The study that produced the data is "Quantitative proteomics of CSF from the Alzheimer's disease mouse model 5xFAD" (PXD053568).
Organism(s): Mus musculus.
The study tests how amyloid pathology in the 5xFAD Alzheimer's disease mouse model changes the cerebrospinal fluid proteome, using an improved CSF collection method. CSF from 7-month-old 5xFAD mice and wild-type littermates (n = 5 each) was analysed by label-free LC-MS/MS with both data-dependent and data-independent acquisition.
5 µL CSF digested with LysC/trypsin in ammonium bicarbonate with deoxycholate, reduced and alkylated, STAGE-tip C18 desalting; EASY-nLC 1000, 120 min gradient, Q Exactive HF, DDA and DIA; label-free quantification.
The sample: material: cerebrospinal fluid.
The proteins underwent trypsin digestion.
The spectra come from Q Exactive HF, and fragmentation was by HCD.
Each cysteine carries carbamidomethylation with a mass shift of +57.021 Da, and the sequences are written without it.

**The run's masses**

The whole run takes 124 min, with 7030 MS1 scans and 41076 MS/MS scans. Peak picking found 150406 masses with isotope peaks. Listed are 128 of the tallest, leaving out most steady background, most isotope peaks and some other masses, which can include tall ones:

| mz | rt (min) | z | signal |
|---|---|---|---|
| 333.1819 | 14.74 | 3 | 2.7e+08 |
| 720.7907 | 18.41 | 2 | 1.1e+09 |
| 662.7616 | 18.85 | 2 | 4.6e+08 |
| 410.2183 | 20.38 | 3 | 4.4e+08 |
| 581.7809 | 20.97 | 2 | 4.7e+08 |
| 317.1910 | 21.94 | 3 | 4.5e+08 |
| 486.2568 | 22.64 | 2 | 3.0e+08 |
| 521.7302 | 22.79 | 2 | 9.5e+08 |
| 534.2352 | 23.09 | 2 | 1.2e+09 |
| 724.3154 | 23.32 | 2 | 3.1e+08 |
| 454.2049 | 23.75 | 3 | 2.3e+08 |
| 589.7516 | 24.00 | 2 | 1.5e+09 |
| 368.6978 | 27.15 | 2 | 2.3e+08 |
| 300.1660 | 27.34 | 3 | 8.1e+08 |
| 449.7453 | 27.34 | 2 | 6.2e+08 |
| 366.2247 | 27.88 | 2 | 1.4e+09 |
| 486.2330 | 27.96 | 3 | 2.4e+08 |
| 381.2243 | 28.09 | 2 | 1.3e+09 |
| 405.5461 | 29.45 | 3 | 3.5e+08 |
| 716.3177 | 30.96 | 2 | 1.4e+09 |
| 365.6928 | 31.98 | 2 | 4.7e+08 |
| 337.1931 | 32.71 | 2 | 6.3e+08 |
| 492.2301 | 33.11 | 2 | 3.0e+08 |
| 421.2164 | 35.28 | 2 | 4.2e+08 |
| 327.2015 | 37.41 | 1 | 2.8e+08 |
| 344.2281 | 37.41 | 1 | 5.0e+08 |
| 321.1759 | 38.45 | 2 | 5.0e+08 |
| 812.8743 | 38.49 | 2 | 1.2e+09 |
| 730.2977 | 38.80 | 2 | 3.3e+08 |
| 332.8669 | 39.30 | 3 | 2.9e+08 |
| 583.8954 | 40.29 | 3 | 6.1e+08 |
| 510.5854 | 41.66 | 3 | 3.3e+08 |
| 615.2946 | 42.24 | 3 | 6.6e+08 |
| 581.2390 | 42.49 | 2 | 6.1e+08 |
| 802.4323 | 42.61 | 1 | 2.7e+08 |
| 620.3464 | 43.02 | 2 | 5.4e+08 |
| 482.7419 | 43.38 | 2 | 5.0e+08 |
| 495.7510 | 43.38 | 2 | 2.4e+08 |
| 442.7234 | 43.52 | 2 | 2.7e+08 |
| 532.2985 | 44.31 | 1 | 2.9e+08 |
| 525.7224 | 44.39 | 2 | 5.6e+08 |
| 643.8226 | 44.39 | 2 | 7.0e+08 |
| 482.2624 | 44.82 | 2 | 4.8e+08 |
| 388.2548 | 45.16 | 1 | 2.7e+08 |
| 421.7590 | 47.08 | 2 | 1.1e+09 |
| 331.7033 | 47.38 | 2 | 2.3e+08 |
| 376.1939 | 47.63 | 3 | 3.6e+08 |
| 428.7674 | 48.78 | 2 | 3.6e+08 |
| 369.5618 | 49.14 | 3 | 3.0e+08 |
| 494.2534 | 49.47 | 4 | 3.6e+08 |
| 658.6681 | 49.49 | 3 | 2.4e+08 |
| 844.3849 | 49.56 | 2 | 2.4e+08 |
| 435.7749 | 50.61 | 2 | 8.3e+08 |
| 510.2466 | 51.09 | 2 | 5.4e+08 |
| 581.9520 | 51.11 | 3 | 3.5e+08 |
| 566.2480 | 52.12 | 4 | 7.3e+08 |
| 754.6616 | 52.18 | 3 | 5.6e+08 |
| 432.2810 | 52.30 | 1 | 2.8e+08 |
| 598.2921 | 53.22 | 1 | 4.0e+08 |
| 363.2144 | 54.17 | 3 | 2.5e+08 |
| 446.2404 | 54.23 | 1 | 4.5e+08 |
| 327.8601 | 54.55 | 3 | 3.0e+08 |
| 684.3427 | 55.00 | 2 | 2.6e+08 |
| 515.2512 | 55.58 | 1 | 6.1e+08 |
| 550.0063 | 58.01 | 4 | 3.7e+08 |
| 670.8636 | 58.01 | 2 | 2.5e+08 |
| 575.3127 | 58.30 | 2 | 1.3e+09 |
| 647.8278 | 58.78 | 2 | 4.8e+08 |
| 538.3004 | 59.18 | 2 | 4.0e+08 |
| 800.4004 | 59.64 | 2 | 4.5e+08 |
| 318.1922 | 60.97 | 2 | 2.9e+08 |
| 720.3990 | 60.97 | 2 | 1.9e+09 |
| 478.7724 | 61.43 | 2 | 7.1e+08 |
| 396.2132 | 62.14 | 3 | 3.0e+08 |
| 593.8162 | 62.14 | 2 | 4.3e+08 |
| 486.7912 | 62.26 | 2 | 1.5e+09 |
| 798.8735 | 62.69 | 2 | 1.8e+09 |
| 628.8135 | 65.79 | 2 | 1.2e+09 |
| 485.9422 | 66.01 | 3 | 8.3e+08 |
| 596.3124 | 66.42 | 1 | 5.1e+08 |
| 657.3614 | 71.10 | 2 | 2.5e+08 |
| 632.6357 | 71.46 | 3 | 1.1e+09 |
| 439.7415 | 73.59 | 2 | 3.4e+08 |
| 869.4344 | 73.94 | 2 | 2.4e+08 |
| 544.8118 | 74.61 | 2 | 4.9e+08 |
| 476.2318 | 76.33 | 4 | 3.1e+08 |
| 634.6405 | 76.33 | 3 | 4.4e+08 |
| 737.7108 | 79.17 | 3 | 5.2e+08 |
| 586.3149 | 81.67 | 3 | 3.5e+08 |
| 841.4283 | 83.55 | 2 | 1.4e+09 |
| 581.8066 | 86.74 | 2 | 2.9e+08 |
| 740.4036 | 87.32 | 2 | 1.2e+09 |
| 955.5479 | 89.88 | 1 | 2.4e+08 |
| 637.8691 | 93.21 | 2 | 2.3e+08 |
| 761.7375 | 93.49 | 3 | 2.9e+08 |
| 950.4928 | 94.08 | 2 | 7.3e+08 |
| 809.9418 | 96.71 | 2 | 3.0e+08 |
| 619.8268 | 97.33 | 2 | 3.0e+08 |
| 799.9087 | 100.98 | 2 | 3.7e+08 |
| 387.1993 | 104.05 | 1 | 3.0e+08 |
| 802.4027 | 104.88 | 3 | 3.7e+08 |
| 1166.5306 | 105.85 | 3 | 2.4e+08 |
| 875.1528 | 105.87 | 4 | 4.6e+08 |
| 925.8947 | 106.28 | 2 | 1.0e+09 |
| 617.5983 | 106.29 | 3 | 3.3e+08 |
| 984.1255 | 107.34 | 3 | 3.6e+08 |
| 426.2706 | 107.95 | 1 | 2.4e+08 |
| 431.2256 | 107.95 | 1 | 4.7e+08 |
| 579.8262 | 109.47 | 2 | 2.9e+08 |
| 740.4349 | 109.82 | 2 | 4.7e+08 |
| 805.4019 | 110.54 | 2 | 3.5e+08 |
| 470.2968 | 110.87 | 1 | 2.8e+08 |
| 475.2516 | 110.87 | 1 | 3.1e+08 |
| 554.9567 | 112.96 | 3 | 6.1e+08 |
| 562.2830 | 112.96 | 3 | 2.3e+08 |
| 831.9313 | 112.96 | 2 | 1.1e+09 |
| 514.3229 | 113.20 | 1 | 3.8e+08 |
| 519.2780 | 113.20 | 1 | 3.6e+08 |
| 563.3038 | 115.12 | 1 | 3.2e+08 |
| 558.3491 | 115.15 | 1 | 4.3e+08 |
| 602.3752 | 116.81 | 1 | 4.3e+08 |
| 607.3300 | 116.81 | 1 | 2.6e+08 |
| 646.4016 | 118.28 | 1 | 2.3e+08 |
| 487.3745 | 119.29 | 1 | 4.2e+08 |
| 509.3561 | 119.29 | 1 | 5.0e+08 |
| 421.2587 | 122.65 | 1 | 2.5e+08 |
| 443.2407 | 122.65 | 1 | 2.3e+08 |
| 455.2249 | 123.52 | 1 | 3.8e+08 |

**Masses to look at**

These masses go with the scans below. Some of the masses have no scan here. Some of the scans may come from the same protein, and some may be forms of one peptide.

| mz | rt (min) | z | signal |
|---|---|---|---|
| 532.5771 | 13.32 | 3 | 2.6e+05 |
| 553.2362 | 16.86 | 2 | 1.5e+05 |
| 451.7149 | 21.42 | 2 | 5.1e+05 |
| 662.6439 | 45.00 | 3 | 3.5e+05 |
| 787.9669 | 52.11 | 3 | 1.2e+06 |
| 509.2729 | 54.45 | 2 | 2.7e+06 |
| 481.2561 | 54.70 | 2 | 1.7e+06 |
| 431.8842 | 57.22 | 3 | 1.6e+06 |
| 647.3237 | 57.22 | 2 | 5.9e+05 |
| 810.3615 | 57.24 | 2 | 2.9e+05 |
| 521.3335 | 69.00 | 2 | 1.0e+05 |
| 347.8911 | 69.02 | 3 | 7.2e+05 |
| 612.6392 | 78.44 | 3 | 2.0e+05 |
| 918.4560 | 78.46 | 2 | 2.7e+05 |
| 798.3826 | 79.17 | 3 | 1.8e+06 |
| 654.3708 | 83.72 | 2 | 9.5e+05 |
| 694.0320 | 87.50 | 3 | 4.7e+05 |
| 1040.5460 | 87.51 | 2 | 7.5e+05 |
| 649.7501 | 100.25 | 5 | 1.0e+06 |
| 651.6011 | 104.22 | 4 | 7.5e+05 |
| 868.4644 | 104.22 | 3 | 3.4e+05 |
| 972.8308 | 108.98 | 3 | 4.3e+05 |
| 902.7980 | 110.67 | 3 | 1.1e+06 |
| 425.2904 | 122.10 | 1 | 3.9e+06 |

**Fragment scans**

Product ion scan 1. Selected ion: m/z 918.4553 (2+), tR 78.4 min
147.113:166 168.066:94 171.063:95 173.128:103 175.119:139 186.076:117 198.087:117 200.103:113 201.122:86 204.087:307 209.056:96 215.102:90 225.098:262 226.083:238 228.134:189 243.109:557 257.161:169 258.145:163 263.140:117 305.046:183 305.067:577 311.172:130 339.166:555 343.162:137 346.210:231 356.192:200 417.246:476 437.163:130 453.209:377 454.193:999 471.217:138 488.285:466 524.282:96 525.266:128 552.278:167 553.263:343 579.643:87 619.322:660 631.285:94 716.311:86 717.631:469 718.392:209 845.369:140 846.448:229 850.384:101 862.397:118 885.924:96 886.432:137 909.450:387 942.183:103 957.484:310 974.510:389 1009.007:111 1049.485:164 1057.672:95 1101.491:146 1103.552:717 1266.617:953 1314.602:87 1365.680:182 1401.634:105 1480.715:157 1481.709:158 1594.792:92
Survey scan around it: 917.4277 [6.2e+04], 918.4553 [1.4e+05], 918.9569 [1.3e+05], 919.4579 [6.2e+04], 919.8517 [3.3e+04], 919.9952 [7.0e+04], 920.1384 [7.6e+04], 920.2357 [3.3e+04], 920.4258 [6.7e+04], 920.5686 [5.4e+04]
Candidates:
  QNLDVYEQQVMAAAQK, probability 0.99
Source protein: Biotinidase (Btd, Q8CIF4)
Annotation: 147.11 y1; 200.10 int(AQ); 215.10 int(DV); 225.10 b2-H2O; 226.08 b2-NH3; 228.13 int(NL); 243.11 b2; 257.16 y2-H2O; 258.15 y2-NH3; 263.14 int(VY); 339.17 b3-NH3; 343.16 int(NLD); 346.21 y3; 356.19 b3; 417.25 y4; 453.21 b4-H2O; 454.19 b4-NH3; 471.22 b4; 488.29 y5; 552.28 y10 2+; 553.26 b5-NH3; 619.32 y6; 718.39 y7; 845.37 b7-NH3; 846.45 y8; 862.40 b7; 909.45 precursor-H2O 2+; 957.48 y9-NH3; 974.51 y9; 1101.49 b9-NH3; 1103.55 y10; 1266.62 y11; 1365.68 y12; 1401.63 b12-H2O; 1480.72 y13; 1481.71 y13 13C

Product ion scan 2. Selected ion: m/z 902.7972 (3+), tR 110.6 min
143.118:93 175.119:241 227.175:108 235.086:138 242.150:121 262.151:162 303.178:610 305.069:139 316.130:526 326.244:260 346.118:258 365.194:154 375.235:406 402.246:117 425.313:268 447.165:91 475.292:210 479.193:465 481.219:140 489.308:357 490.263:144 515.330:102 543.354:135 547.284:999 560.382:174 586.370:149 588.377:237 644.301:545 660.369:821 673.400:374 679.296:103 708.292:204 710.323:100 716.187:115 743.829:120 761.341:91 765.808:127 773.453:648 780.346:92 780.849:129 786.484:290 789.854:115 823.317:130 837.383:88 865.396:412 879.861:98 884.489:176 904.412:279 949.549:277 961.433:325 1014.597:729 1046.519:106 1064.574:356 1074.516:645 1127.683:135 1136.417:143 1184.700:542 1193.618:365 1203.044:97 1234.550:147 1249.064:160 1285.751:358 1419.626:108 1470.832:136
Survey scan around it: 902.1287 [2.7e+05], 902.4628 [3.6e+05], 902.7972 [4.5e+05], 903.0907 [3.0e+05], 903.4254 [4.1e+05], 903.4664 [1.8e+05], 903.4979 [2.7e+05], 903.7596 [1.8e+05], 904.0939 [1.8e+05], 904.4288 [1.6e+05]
Candidates:
  AVGHPCGPQGICGQTGLLQLLGDLSR picked at isotope +2, probability 0.99
Source protein: Pro-thyrotropin-releasing hormone (Trh, Q62361)
Annotation: 143.12 a2; 175.12 y1; 227.18 int(LL); 242.15 int(LQ); 262.15 y2; 346.12 int(CGQ); 365.19 b4; 375.24 y3; 447.17 int(CGQT); 481.22 b10 2+; 490.26 y4; 547.28 y5; 660.37 y6; 679.30 b7; 710.32 b14 2+; 773.45 y7; 780.35 b16-H2O 2+; 780.85 b16-H2O 2+ 13C; 837.38 b17-NH3 2+; 884.49 y8-NH3; 904.41 b9; 961.43 b10; 1014.60 y9; 1046.52 a11; 1074.52 b11; 1127.68 y10; 1184.70 y11; 1234.55 b12; 1285.75 y12; 1419.63 b14; 1470.83 y14

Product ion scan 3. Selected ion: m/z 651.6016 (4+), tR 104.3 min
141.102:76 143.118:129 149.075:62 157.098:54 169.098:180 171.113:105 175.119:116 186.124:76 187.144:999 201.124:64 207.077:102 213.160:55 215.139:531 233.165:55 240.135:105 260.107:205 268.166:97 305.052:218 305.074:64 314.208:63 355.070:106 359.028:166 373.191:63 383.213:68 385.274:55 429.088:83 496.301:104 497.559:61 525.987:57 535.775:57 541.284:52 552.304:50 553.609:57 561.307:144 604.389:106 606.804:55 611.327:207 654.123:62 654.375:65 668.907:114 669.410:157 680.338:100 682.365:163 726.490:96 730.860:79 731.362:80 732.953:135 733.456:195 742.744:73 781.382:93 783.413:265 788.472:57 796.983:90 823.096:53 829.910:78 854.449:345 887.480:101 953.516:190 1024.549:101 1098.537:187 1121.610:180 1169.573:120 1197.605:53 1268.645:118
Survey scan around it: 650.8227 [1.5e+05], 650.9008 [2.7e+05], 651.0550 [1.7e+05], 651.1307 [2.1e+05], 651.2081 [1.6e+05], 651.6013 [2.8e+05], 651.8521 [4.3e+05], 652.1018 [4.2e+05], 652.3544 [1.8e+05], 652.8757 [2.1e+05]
Candidates:
  TLVALFTDHQWVAPAVATADLHAR, probability 0.99
Source protein: Neuroligin 4-like (Nlgn4l, B0F2B4)
Annotation: 141.10 int(AP-CO); 143.12 int(VA-CO); 169.10 int(AP); 171.11 int(VA); 175.12 y1; 187.14 a2; 213.16 int(LV); 215.14 b2; 240.14 int(APA); 268.17 int(VAP); 314.21 b3; 383.21 y3; 496.30 y4; 552.30 y11-H2O 2+; 561.31 y11 2+; 611.33 y5; 682.37 y6; 783.41 y7; 854.45 y8; 953.52 y9; 1024.55 y10; 1121.61 y11

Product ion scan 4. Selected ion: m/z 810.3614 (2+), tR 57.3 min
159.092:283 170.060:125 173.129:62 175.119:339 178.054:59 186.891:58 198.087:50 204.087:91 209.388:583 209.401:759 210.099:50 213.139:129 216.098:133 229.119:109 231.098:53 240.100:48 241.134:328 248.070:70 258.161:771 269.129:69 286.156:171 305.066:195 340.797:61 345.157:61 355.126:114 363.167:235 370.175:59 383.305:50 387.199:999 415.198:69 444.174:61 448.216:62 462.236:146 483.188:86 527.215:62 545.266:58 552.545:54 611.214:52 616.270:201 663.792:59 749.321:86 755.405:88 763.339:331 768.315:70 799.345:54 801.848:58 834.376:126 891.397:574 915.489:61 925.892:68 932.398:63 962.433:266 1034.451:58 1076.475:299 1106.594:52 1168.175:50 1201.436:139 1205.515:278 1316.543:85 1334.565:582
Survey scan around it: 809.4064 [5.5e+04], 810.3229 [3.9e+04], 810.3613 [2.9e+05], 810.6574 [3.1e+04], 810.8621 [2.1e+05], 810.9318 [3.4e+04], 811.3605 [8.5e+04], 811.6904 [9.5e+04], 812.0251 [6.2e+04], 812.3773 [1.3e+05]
Candidates:
  WVEENAGAFGGDPDR, probability 0.99
Source protein: Neuroligin 4-like (Nlgn4l, B0F2B4)
Annotation: 159.09 Imm-W; 175.12 y1; 229.12 int(VE); 258.16 a2; 286.16 b2; 370.18 y3-NH3; 387.20 y3; 415.20 b3; 444.17 int(EENA); 616.27 y6; 763.34 y7; 801.85 precursor-NH3 2+; 834.38 y8; 891.40 y9; 962.43 y10; 1076.48 y11; 1205.52 y12; 1316.54 y13-H2O; 1334.57 y13

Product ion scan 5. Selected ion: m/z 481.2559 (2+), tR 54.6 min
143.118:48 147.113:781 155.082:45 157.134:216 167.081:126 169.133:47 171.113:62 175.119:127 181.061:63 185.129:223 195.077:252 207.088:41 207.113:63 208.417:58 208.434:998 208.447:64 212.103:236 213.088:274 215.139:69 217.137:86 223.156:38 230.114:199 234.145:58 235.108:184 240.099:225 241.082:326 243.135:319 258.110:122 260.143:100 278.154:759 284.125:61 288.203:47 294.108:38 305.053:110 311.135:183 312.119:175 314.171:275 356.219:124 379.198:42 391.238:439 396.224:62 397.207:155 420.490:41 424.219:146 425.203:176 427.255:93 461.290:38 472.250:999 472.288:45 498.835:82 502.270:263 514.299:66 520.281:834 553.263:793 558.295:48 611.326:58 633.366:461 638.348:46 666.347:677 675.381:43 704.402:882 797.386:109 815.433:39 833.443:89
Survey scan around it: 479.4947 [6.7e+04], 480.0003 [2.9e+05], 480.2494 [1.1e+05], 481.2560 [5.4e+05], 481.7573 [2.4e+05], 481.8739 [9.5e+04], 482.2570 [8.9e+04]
Candidates:
  QEALELMK, probability 0.99
Source protein: Biotinidase (Btd, Q8CIF4)
Annotation: 147.11 y1; 157.13 int(AL-CO); 185.13 int(AL); 215.14 int(LE-CO); 230.11 a2; 240.10 b2-H2O; 241.08 b2-NH3; 243.14 int(LE); 258.11 b2; 260.14 y2-H2O; 278.15 y2; 311.14 b3-H2O; 312.12 b3-NH3; 314.17 int(EAL); 356.22 int(LEL); 391.24 y3; 424.22 b4-H2O; 425.20 b4-NH3; 427.26 int(ALEL); 472.25 precursor-H2O 2+; 502.27 y4-H2O; 520.28 y4; 553.26 b5-H2O; 633.37 y5; 666.35 b6-H2O; 704.40 y6; 797.39 b7-H2O; 815.43 y7-H2O; 833.44 y7

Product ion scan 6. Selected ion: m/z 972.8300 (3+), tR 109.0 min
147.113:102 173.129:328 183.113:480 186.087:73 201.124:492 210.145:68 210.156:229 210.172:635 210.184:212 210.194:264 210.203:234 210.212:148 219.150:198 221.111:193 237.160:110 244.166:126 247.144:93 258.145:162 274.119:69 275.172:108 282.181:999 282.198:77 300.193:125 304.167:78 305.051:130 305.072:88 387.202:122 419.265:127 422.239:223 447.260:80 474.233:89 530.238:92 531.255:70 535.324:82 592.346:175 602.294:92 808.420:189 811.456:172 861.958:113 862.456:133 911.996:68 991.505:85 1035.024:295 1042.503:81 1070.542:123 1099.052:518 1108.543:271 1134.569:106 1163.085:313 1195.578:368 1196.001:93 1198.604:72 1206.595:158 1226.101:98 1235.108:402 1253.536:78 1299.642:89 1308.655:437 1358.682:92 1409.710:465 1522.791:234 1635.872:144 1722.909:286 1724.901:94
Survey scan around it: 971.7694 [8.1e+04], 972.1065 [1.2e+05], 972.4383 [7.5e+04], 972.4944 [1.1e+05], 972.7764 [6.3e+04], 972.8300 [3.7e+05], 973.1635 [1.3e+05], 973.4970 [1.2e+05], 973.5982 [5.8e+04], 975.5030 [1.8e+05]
Candidates:
  VTVFGSGAGASCVSLLTLSHYSEGLFQK picked at isotope +1, probability 0.99
Source protein: Neuroligin 4-like (Nlgn4l, B0F2B4)
Annotation: 147.11 y1; 173.13 a2; 183.11 b2-H2O; 186.09 int(GAG); 201.12 b2; 219.15 int(VF-CO); 247.14 int(VF); 258.15 y2-NH3; 275.17 y2; 282.18 b3-H2O; 300.19 b3; 304.17 int(VFG); 419.27 a4; 422.24 y3; 447.26 b4; 535.32 y4; 592.35 y5; 808.42 y7; 861.96 y15 2+; 862.46 y15 2+ 13C; 991.51 y17 2+; 1035.02 y18 2+; 1070.54 y19 2+; 1099.05 y20 2+; 1108.54 y9; 1134.57 y21 2+; 1163.09 y22 2+; 1195.58 y10; 1206.60 y23 2+; 1226.10 y24-H2O 2+; 1235.11 y24 2+; 1299.64 y25-H2O 2+; 1308.66 y11; 1409.71 y12; 1522.79 y13; 1635.87 y14; 1722.91 y15

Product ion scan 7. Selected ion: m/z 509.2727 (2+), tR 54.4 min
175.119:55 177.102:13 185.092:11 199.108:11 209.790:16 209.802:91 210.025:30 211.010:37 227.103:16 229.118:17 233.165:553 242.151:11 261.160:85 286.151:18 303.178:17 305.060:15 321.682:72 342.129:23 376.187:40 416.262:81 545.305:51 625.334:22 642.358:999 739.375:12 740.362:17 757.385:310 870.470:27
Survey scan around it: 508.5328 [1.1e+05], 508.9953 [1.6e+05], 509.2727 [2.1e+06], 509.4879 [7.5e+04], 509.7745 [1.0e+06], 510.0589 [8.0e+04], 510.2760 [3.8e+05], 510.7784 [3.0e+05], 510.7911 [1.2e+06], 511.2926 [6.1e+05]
Candidates:
  FIDPELQR, probability 0.99
Source protein: Pro-thyrotropin-releasing hormone (Trh, Q62361)
Annotation: 175.12 y1; 199.11 int(PE-CO); 227.10 int(PE); 229.12 int(ID); 233.17 a2; 242.15 int(LQ); 261.16 b2; 286.15 y2-NH3; 303.18 y2; 321.68 y5 2+; 342.13 int(DPE); 376.19 b3; 416.26 y3; 545.31 y4; 625.33 y5-NH3; 642.36 y5; 739.38 y6-H2O; 740.36 y6-NH3; 757.39 y6; 870.47 y7

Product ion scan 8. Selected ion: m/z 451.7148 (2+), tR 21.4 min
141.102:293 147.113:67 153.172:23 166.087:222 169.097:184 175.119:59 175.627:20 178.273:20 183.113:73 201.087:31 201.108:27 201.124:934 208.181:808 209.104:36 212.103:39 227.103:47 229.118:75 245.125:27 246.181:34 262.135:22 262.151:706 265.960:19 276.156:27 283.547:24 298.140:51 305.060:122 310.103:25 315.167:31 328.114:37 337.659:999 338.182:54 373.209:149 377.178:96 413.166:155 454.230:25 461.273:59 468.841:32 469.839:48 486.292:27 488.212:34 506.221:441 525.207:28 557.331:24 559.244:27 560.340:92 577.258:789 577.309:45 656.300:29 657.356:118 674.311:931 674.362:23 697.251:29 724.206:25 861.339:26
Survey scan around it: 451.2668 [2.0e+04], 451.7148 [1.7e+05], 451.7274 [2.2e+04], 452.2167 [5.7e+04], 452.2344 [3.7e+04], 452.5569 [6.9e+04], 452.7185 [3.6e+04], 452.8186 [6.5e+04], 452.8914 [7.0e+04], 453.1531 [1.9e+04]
Candidates:
  DLPAEDSR, probability 0.99
Source protein: Reticulon-4 receptor-like 2 (Rtn4rl2, Q7M6Z0)
Annotation: 141.10 int(PA-CO); 169.10 int(PA); 175.12 y1; 201.09 int(AE); 201.12 a2; 229.12 b2; 245.13 y2-NH3; 262.15 y2; 298.14 int(PAE); 337.66 y6 2+; 377.18 y3; 413.17 int(PAED); 488.21 y4-H2O; 506.22 y4; 559.24 y5-H2O; 577.26 y5; 656.30 y6-H2O; 674.31 y6
Likely also present: AHSDGGDGVVSQVK, 3+, precursor 452.56. Ions: 147.11 y1; 209.10 b2; 246.18 y2; 461.27 y4; 525.21 b6; 560.34 y5; 697.25 b8

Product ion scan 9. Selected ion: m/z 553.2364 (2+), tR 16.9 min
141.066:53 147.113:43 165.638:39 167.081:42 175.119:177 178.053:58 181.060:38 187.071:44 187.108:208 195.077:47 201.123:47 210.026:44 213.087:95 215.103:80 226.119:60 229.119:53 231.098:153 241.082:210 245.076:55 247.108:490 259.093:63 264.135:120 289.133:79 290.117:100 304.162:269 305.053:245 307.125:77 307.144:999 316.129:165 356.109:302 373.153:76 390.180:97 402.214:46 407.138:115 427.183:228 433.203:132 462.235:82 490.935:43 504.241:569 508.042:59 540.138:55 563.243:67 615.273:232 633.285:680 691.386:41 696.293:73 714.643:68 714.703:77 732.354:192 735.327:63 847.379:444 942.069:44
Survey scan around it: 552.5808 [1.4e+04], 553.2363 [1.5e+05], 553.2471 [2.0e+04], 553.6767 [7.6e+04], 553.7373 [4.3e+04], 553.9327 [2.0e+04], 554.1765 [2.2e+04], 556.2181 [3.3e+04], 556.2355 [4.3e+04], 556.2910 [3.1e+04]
Candidates:
  EEDVEAEER, probability 0.99
Source protein: Pro-thyrotropin-releasing hormone (Trh, Q62361)
Annotation: 175.12 y1; 187.11 int(DV-CO); 201.12 int(VE-CO); 215.10 int(DV); 229.12 int(VE); 231.10 a2; 241.08 b2-H2O; 245.08 int(ED); 259.09 b2; 304.16 y2; 356.11 b3-H2O; 433.20 y3; 504.24 y4; 615.27 y5-H2O; 633.29 y5; 732.35 y6; 847.38 y7

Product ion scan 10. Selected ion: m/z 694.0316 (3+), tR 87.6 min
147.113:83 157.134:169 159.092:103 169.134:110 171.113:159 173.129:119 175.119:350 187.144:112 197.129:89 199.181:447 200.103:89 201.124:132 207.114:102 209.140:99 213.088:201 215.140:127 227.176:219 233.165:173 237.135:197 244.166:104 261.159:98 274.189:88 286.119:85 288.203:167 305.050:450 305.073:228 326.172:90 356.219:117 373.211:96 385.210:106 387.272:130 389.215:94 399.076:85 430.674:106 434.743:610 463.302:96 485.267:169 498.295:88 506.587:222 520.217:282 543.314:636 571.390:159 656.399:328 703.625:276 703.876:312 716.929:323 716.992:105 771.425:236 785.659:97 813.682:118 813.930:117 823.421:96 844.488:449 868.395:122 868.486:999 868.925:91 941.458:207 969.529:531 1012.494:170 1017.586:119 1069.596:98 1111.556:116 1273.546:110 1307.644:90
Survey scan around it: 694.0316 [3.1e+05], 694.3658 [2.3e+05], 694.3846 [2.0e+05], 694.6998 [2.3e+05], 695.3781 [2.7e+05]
Candidates:
  LLEAAQEEGAVTPDLPGLEK, probability 0.99
Source protein: Pro-thyrotropin-releasing hormone (Trh, Q62361)
Annotation: 147.11 y1; 199.18 a2; 227.18 b2; 326.17 int(PDL); 356.22 b3; 385.21 int(LEAA); 434.74 y8 2+; 485.27 y9 2+; 498.30 b5; 543.31 y5; 656.40 y6; 771.43 y7; 868.49 y8; 941.46 b9; 969.53 y9; 1012.49 b10; 1111.56 b11

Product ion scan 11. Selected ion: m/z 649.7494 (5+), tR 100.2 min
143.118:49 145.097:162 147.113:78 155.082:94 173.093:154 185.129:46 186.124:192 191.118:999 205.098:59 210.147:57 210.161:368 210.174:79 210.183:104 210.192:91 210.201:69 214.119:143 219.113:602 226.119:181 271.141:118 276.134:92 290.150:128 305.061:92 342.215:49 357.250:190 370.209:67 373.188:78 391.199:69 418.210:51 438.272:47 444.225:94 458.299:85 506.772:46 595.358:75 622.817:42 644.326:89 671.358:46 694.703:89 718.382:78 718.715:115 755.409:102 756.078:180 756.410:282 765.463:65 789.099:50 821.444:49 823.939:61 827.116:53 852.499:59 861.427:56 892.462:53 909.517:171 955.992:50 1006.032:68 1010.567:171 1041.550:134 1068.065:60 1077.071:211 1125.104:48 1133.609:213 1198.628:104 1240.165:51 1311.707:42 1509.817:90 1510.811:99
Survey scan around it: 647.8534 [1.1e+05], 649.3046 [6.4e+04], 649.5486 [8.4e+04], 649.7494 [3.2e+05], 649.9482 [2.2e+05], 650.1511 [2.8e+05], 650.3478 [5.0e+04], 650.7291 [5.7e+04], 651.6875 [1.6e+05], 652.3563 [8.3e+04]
Candidates:
  AFATAFGVNVLAANIHHPTLGMTGSGIHTPLK picked at isotope +1, probability 0.99
Source protein: Biotinidase (Btd, Q8CIF4)
Annotation: 145.10 int(AT-CO); 147.11 y1; 155.08 int(AT-H2O); 173.09 int(AT); 185.13 int(LA); 186.12 int(VN-CO); 191.12 a2; 205.10 int(FG); 214.12 int(VN); 219.11 b2; 271.14 int(GVN); 276.13 int(AFG); 290.15 b3; 357.25 y3; 370.21 int(GVNV); 373.19 b4-H2O; 391.20 b4; 418.21 int(FGVN); 444.23 b5-H2O; 458.30 y4; 595.36 y5; 694.70 y20 3+; 718.38 y21 3+; 718.72 y21 3+ 13C; 755.41 y15 2+; 756.08 y22 3+; 756.41 y22 3+ 13C; 765.46 y7; 789.10 y23 3+; 823.94 y16 2+; 827.12 y24 3+; 852.50 y8; 861.43 b9-H2O; 892.46 y17 2+; 909.52 y9; 1006.03 y19 2+; 1010.57 y10; 1041.55 y20 2+; 1068.07 y21-H2O 2+; 1077.07 y21 2+; 1125.10 y22-NH3 2+; 1133.61 y22 2+; 1198.63 y12; 1240.17 y24 2+; 1311.71 y13; 1509.82 y15; 1510.81 y15 13C

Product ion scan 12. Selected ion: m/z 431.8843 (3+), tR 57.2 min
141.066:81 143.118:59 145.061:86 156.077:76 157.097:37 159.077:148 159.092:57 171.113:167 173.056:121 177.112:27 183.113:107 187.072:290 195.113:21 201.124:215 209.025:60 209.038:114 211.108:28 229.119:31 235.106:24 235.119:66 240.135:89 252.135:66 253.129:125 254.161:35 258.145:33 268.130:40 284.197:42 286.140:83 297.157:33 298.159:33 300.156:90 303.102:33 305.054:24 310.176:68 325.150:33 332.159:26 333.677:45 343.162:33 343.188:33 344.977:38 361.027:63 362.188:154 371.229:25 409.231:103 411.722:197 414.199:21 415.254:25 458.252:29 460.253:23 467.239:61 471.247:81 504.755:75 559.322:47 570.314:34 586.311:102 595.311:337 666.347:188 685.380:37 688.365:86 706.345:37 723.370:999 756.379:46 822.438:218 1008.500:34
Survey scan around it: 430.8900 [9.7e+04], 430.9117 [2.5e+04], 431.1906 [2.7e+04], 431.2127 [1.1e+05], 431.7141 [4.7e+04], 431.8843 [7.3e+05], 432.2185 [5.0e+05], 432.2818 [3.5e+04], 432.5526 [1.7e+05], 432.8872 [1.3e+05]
Candidates:
  GDLGEVGAWRPH, probability 0.99
Source protein: Pro-thyrotropin-releasing hormone (Trh, Q62361)
Annotation: 143.12 int(LG-CO); 145.06 a2; 156.08 y1; 157.10 int(VG); 159.08 int(GE-CO); 159.09 Imm-W; 171.11 int(LG); 173.06 b2; 187.07 int(GE); 201.12 int(DL-CO); 229.12 int(DL); 235.12 y2-H2O; 253.13 y2; 254.16 int(RP); 258.15 a3; 268.13 b3-H2O; 286.14 b3; 298.16 y4 2+; 300.16 int(LGE); 325.15 b4-H2O; 333.68 y5 2+; 343.16 b4; 343.19 int(WR); 362.19 y6 2+; 409.23 y3; 411.72 y7 2+; 467.24 y8-H2O 2+; 471.25 int(GAWR); 504.76 y9 2+; 595.31 y4; 666.35 y5; 706.35 y6-NH3; 723.37 y6; 822.44 y7; 1008.50 y9

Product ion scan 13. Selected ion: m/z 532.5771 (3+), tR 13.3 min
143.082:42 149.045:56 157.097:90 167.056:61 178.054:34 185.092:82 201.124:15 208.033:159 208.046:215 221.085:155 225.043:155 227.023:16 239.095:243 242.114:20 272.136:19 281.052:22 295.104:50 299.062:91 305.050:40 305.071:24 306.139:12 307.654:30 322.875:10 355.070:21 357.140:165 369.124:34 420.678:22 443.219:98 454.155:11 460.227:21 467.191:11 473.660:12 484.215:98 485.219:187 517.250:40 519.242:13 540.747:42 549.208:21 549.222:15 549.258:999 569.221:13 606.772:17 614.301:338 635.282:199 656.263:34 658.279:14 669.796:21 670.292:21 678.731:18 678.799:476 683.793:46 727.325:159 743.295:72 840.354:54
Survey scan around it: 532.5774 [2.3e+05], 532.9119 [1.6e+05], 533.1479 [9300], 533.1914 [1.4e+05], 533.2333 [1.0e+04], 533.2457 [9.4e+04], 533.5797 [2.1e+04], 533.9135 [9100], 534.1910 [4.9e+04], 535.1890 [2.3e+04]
Candidates:
  AAPSGDPDRDPGGGGGGR, probability 0.99
Source protein: Neuroligin 4-like (Nlgn4l, B0F2B4)
Annotation: 143.08 b2; 157.10 int(PS-CO); 185.09 int(PS); 242.11 int(PSG); 272.14 y3-NH3; 307.65 y8 2+; 357.14 int(PSGD); 443.22 y10 2+; 460.23 y6; 484.22 int(DPDR); 485.22 y16 3+; 517.25 y7; 540.75 y12-NH3 2+; 549.26 y12 2+; 569.22 int(PSGDPD); 606.77 y13 2+; 614.30 y8; 635.28 y14 2+; 669.80 y15-H2O 2+; 670.29 y15-NH3 2+; 678.80 y15 2+; 727.33 y16 2+

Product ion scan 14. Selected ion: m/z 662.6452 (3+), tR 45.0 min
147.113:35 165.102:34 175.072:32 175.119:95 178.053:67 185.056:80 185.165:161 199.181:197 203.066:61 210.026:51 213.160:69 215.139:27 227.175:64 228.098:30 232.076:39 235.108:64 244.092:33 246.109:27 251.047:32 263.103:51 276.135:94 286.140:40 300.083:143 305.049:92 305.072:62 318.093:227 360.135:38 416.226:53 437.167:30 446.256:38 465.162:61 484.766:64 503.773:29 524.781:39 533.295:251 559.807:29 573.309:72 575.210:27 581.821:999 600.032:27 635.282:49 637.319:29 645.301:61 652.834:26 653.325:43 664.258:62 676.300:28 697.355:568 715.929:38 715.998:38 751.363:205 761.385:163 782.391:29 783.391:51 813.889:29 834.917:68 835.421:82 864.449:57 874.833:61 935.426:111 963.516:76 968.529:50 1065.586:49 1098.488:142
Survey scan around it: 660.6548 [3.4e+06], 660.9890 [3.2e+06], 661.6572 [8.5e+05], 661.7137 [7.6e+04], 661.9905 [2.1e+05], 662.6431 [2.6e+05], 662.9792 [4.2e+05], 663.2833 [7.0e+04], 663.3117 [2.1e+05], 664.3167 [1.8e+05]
Candidates:
  DSDFQACPPPTPTRPGSR, probability 0.99
Source protein: Reticulon-4 receptor-like 2 (Rtn4rl2, Q7M6Z0)
Annotation: 175.07 a2; 175.12 y1; 185.06 b2-H2O; 203.07 b2; 232.08 int(AC); 235.11 int(DF-CO); 263.10 int(DF); 276.14 int(FQ); 300.08 b3-H2O; 318.09 b3; 360.14 int(QAC); 416.23 y4; 437.17 a4; 465.16 b4; 484.77 y9 2+; 524.78 y10-NH3 2+; 533.30 y10 2+; 573.31 y11-NH3 2+; 575.21 b5-H2O; 581.82 y11 2+; 652.83 y12-H2O 2+; 653.33 y12-NH3 2+; 664.26 b6; 697.36 y13 2+; 761.39 y14 2+; 834.92 y15 2+; 835.42 y15 2+ 13C; 968.53 y9; 1065.59 y10

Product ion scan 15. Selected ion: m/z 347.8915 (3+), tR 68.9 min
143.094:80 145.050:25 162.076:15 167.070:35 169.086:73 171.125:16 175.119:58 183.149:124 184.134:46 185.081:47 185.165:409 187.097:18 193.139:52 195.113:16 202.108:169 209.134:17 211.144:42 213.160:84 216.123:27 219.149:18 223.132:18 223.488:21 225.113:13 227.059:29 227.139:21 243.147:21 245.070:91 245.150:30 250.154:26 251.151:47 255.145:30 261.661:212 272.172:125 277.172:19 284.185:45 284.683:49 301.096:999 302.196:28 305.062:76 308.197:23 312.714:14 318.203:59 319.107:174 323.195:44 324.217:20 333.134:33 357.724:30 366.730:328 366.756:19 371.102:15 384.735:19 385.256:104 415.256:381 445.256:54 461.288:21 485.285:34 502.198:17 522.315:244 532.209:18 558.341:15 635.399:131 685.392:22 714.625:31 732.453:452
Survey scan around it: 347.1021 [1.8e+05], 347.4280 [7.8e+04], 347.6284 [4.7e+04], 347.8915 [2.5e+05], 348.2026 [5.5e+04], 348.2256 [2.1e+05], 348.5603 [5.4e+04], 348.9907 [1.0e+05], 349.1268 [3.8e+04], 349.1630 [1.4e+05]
Candidates:
  VLPPLHLPR, probability 0.99
Source protein: Vasorin (Vasn, Q9CZT5)
Annotation: 175.12 y1; 183.15 int(LP-CO); 185.17 a2; 195.11 int(PP); 211.14 int(LP); 213.16 b2; 251.15 int(LH); 255.15 y2-NH3; 261.66 y4 2+; 272.17 y2; 277.17 y7 3+; 308.20 int(LPP); 318.20 y5 2+; 366.73 y6 2+; 385.26 y3; 415.26 y7 2+; 445.26 int(PPLH); 461.29 int(PLHL); 522.32 y4; 558.34 int(PPLHL); 635.40 y5; 732.45 y6

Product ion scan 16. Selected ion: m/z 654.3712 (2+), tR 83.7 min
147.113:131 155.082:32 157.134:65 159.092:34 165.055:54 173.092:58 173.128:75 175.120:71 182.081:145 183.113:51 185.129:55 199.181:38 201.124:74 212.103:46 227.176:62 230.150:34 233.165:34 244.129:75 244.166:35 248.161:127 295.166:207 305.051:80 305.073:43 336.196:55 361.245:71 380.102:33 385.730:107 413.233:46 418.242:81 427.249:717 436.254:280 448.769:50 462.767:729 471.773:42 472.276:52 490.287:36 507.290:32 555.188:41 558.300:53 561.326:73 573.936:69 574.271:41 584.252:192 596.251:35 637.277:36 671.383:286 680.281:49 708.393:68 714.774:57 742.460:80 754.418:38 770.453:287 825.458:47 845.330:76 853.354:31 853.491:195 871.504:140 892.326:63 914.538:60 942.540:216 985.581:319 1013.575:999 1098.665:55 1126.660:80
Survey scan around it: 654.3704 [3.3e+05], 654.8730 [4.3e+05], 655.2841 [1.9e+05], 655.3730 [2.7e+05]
Candidates:
  RGLSSGLVTAALY, probability 0.99
Source protein: Biotinidase (Btd, Q8CIF4)
Annotation: 155.08 int(TA-H2O); 157.13 int(AL-CO); 173.09 int(TA); 173.13 int(LS-CO); 182.08 y1; 183.11 int(LS-H2O); 185.13 int(AL); 201.12 int(LS); 244.13 int(TAA); 295.17 y2; 336.20 b7 2+; 385.73 b8 2+; 427.25 b9-H2O 2+; 436.25 b9 2+; 462.77 b10-H2O 2+; 471.77 b10 2+; 507.29 b11 2+; 558.30 b6; 671.38 b7; 742.46 a8; 770.45 b8; 853.49 b9-H2O; 871.50 b9; 914.54 a10; 942.54 b10; 985.58 a11; 1013.58 b11; 1098.67 a12; 1126.66 b12

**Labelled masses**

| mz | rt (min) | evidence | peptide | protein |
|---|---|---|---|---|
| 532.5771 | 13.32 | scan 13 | AAPSGDPDRDPGGGGGGR | Nlgn4l |
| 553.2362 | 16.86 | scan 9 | EEDVEAEER | Trh |
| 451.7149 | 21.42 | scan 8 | DLPAEDSR | Rtn4rl2 |
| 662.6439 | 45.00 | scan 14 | DSDFQACPPPTPTRPGSR | Rtn4rl2 |
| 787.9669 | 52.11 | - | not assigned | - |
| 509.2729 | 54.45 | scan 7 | FIDPELQR | Trh |
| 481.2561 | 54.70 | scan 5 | QEALELMK | Btd |
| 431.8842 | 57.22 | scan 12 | GDLGEVGAWRPH | Trh |
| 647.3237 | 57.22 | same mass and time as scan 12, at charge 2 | GDLGEVGAWRPH | Trh |
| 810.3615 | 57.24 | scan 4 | WVEENAGAFGGDPDR | Nlgn4l |
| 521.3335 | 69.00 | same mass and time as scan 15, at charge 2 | VLPPLHLPR | Vasn |
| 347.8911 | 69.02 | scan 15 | VLPPLHLPR | Vasn |
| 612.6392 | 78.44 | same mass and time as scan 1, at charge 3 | QNLDVYEQQVMAAAQK | Btd |
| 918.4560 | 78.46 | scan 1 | QNLDVYEQQVMAAAQK | Btd |
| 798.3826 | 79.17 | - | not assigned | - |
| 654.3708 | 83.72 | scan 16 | RGLSSGLVTAALY | Btd |
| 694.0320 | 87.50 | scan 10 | LLEAAQEEGAVTPDLPGLEK | Trh |
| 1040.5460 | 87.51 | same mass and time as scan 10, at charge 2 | LLEAAQEEGAVTPDLPGLEK | Trh |
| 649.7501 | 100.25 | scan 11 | AFATAFGVNVLAANIHHPTLGMTGSGIHTPLK picked at isotope +1 | Btd |
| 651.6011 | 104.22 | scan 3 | TLVALFTDHQWVAPAVATADLHAR | Nlgn4l |
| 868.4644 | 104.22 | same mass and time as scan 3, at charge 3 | TLVALFTDHQWVAPAVATADLHAR | Nlgn4l |
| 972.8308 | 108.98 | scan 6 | VTVFGSGAGASCVSLLTLSHYSEGLFQK picked at isotope +1 | Nlgn4l |
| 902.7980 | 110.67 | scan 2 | AVGHPCGPQGICGQTGLLQLLGDLSR picked at isotope +2 | Trh |
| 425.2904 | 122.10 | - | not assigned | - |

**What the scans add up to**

- Scans 1, 5, 11 and 16: 4 peptides of Biotinidase (Btd, Q8CIF4). These scans cover residues 57-80, 264-295 and 501-513 of its 520 residues.
- Scans 2, 7, 9, 10 and 12: 5 peptides of Pro-thyrotropin-releasing hormone (Trh, Q62361). These scans cover residues 25-44, 86-106, 178-185 and 209-234 of its 256 residues.
- Scans 3, 4, 6 and 13: 4 peptides of Neuroligin 4-like (Nlgn4l, B0F2B4). These scans cover residues 242-284, 490-513 and 688-705 of its 945 residues.
- Scans 8 and 14: 2 peptides of Reticulon-4 receptor-like 2 (Rtn4rl2, Q7M6Z0). These scans cover residues 304-321 and 350-357 of its 420 residues.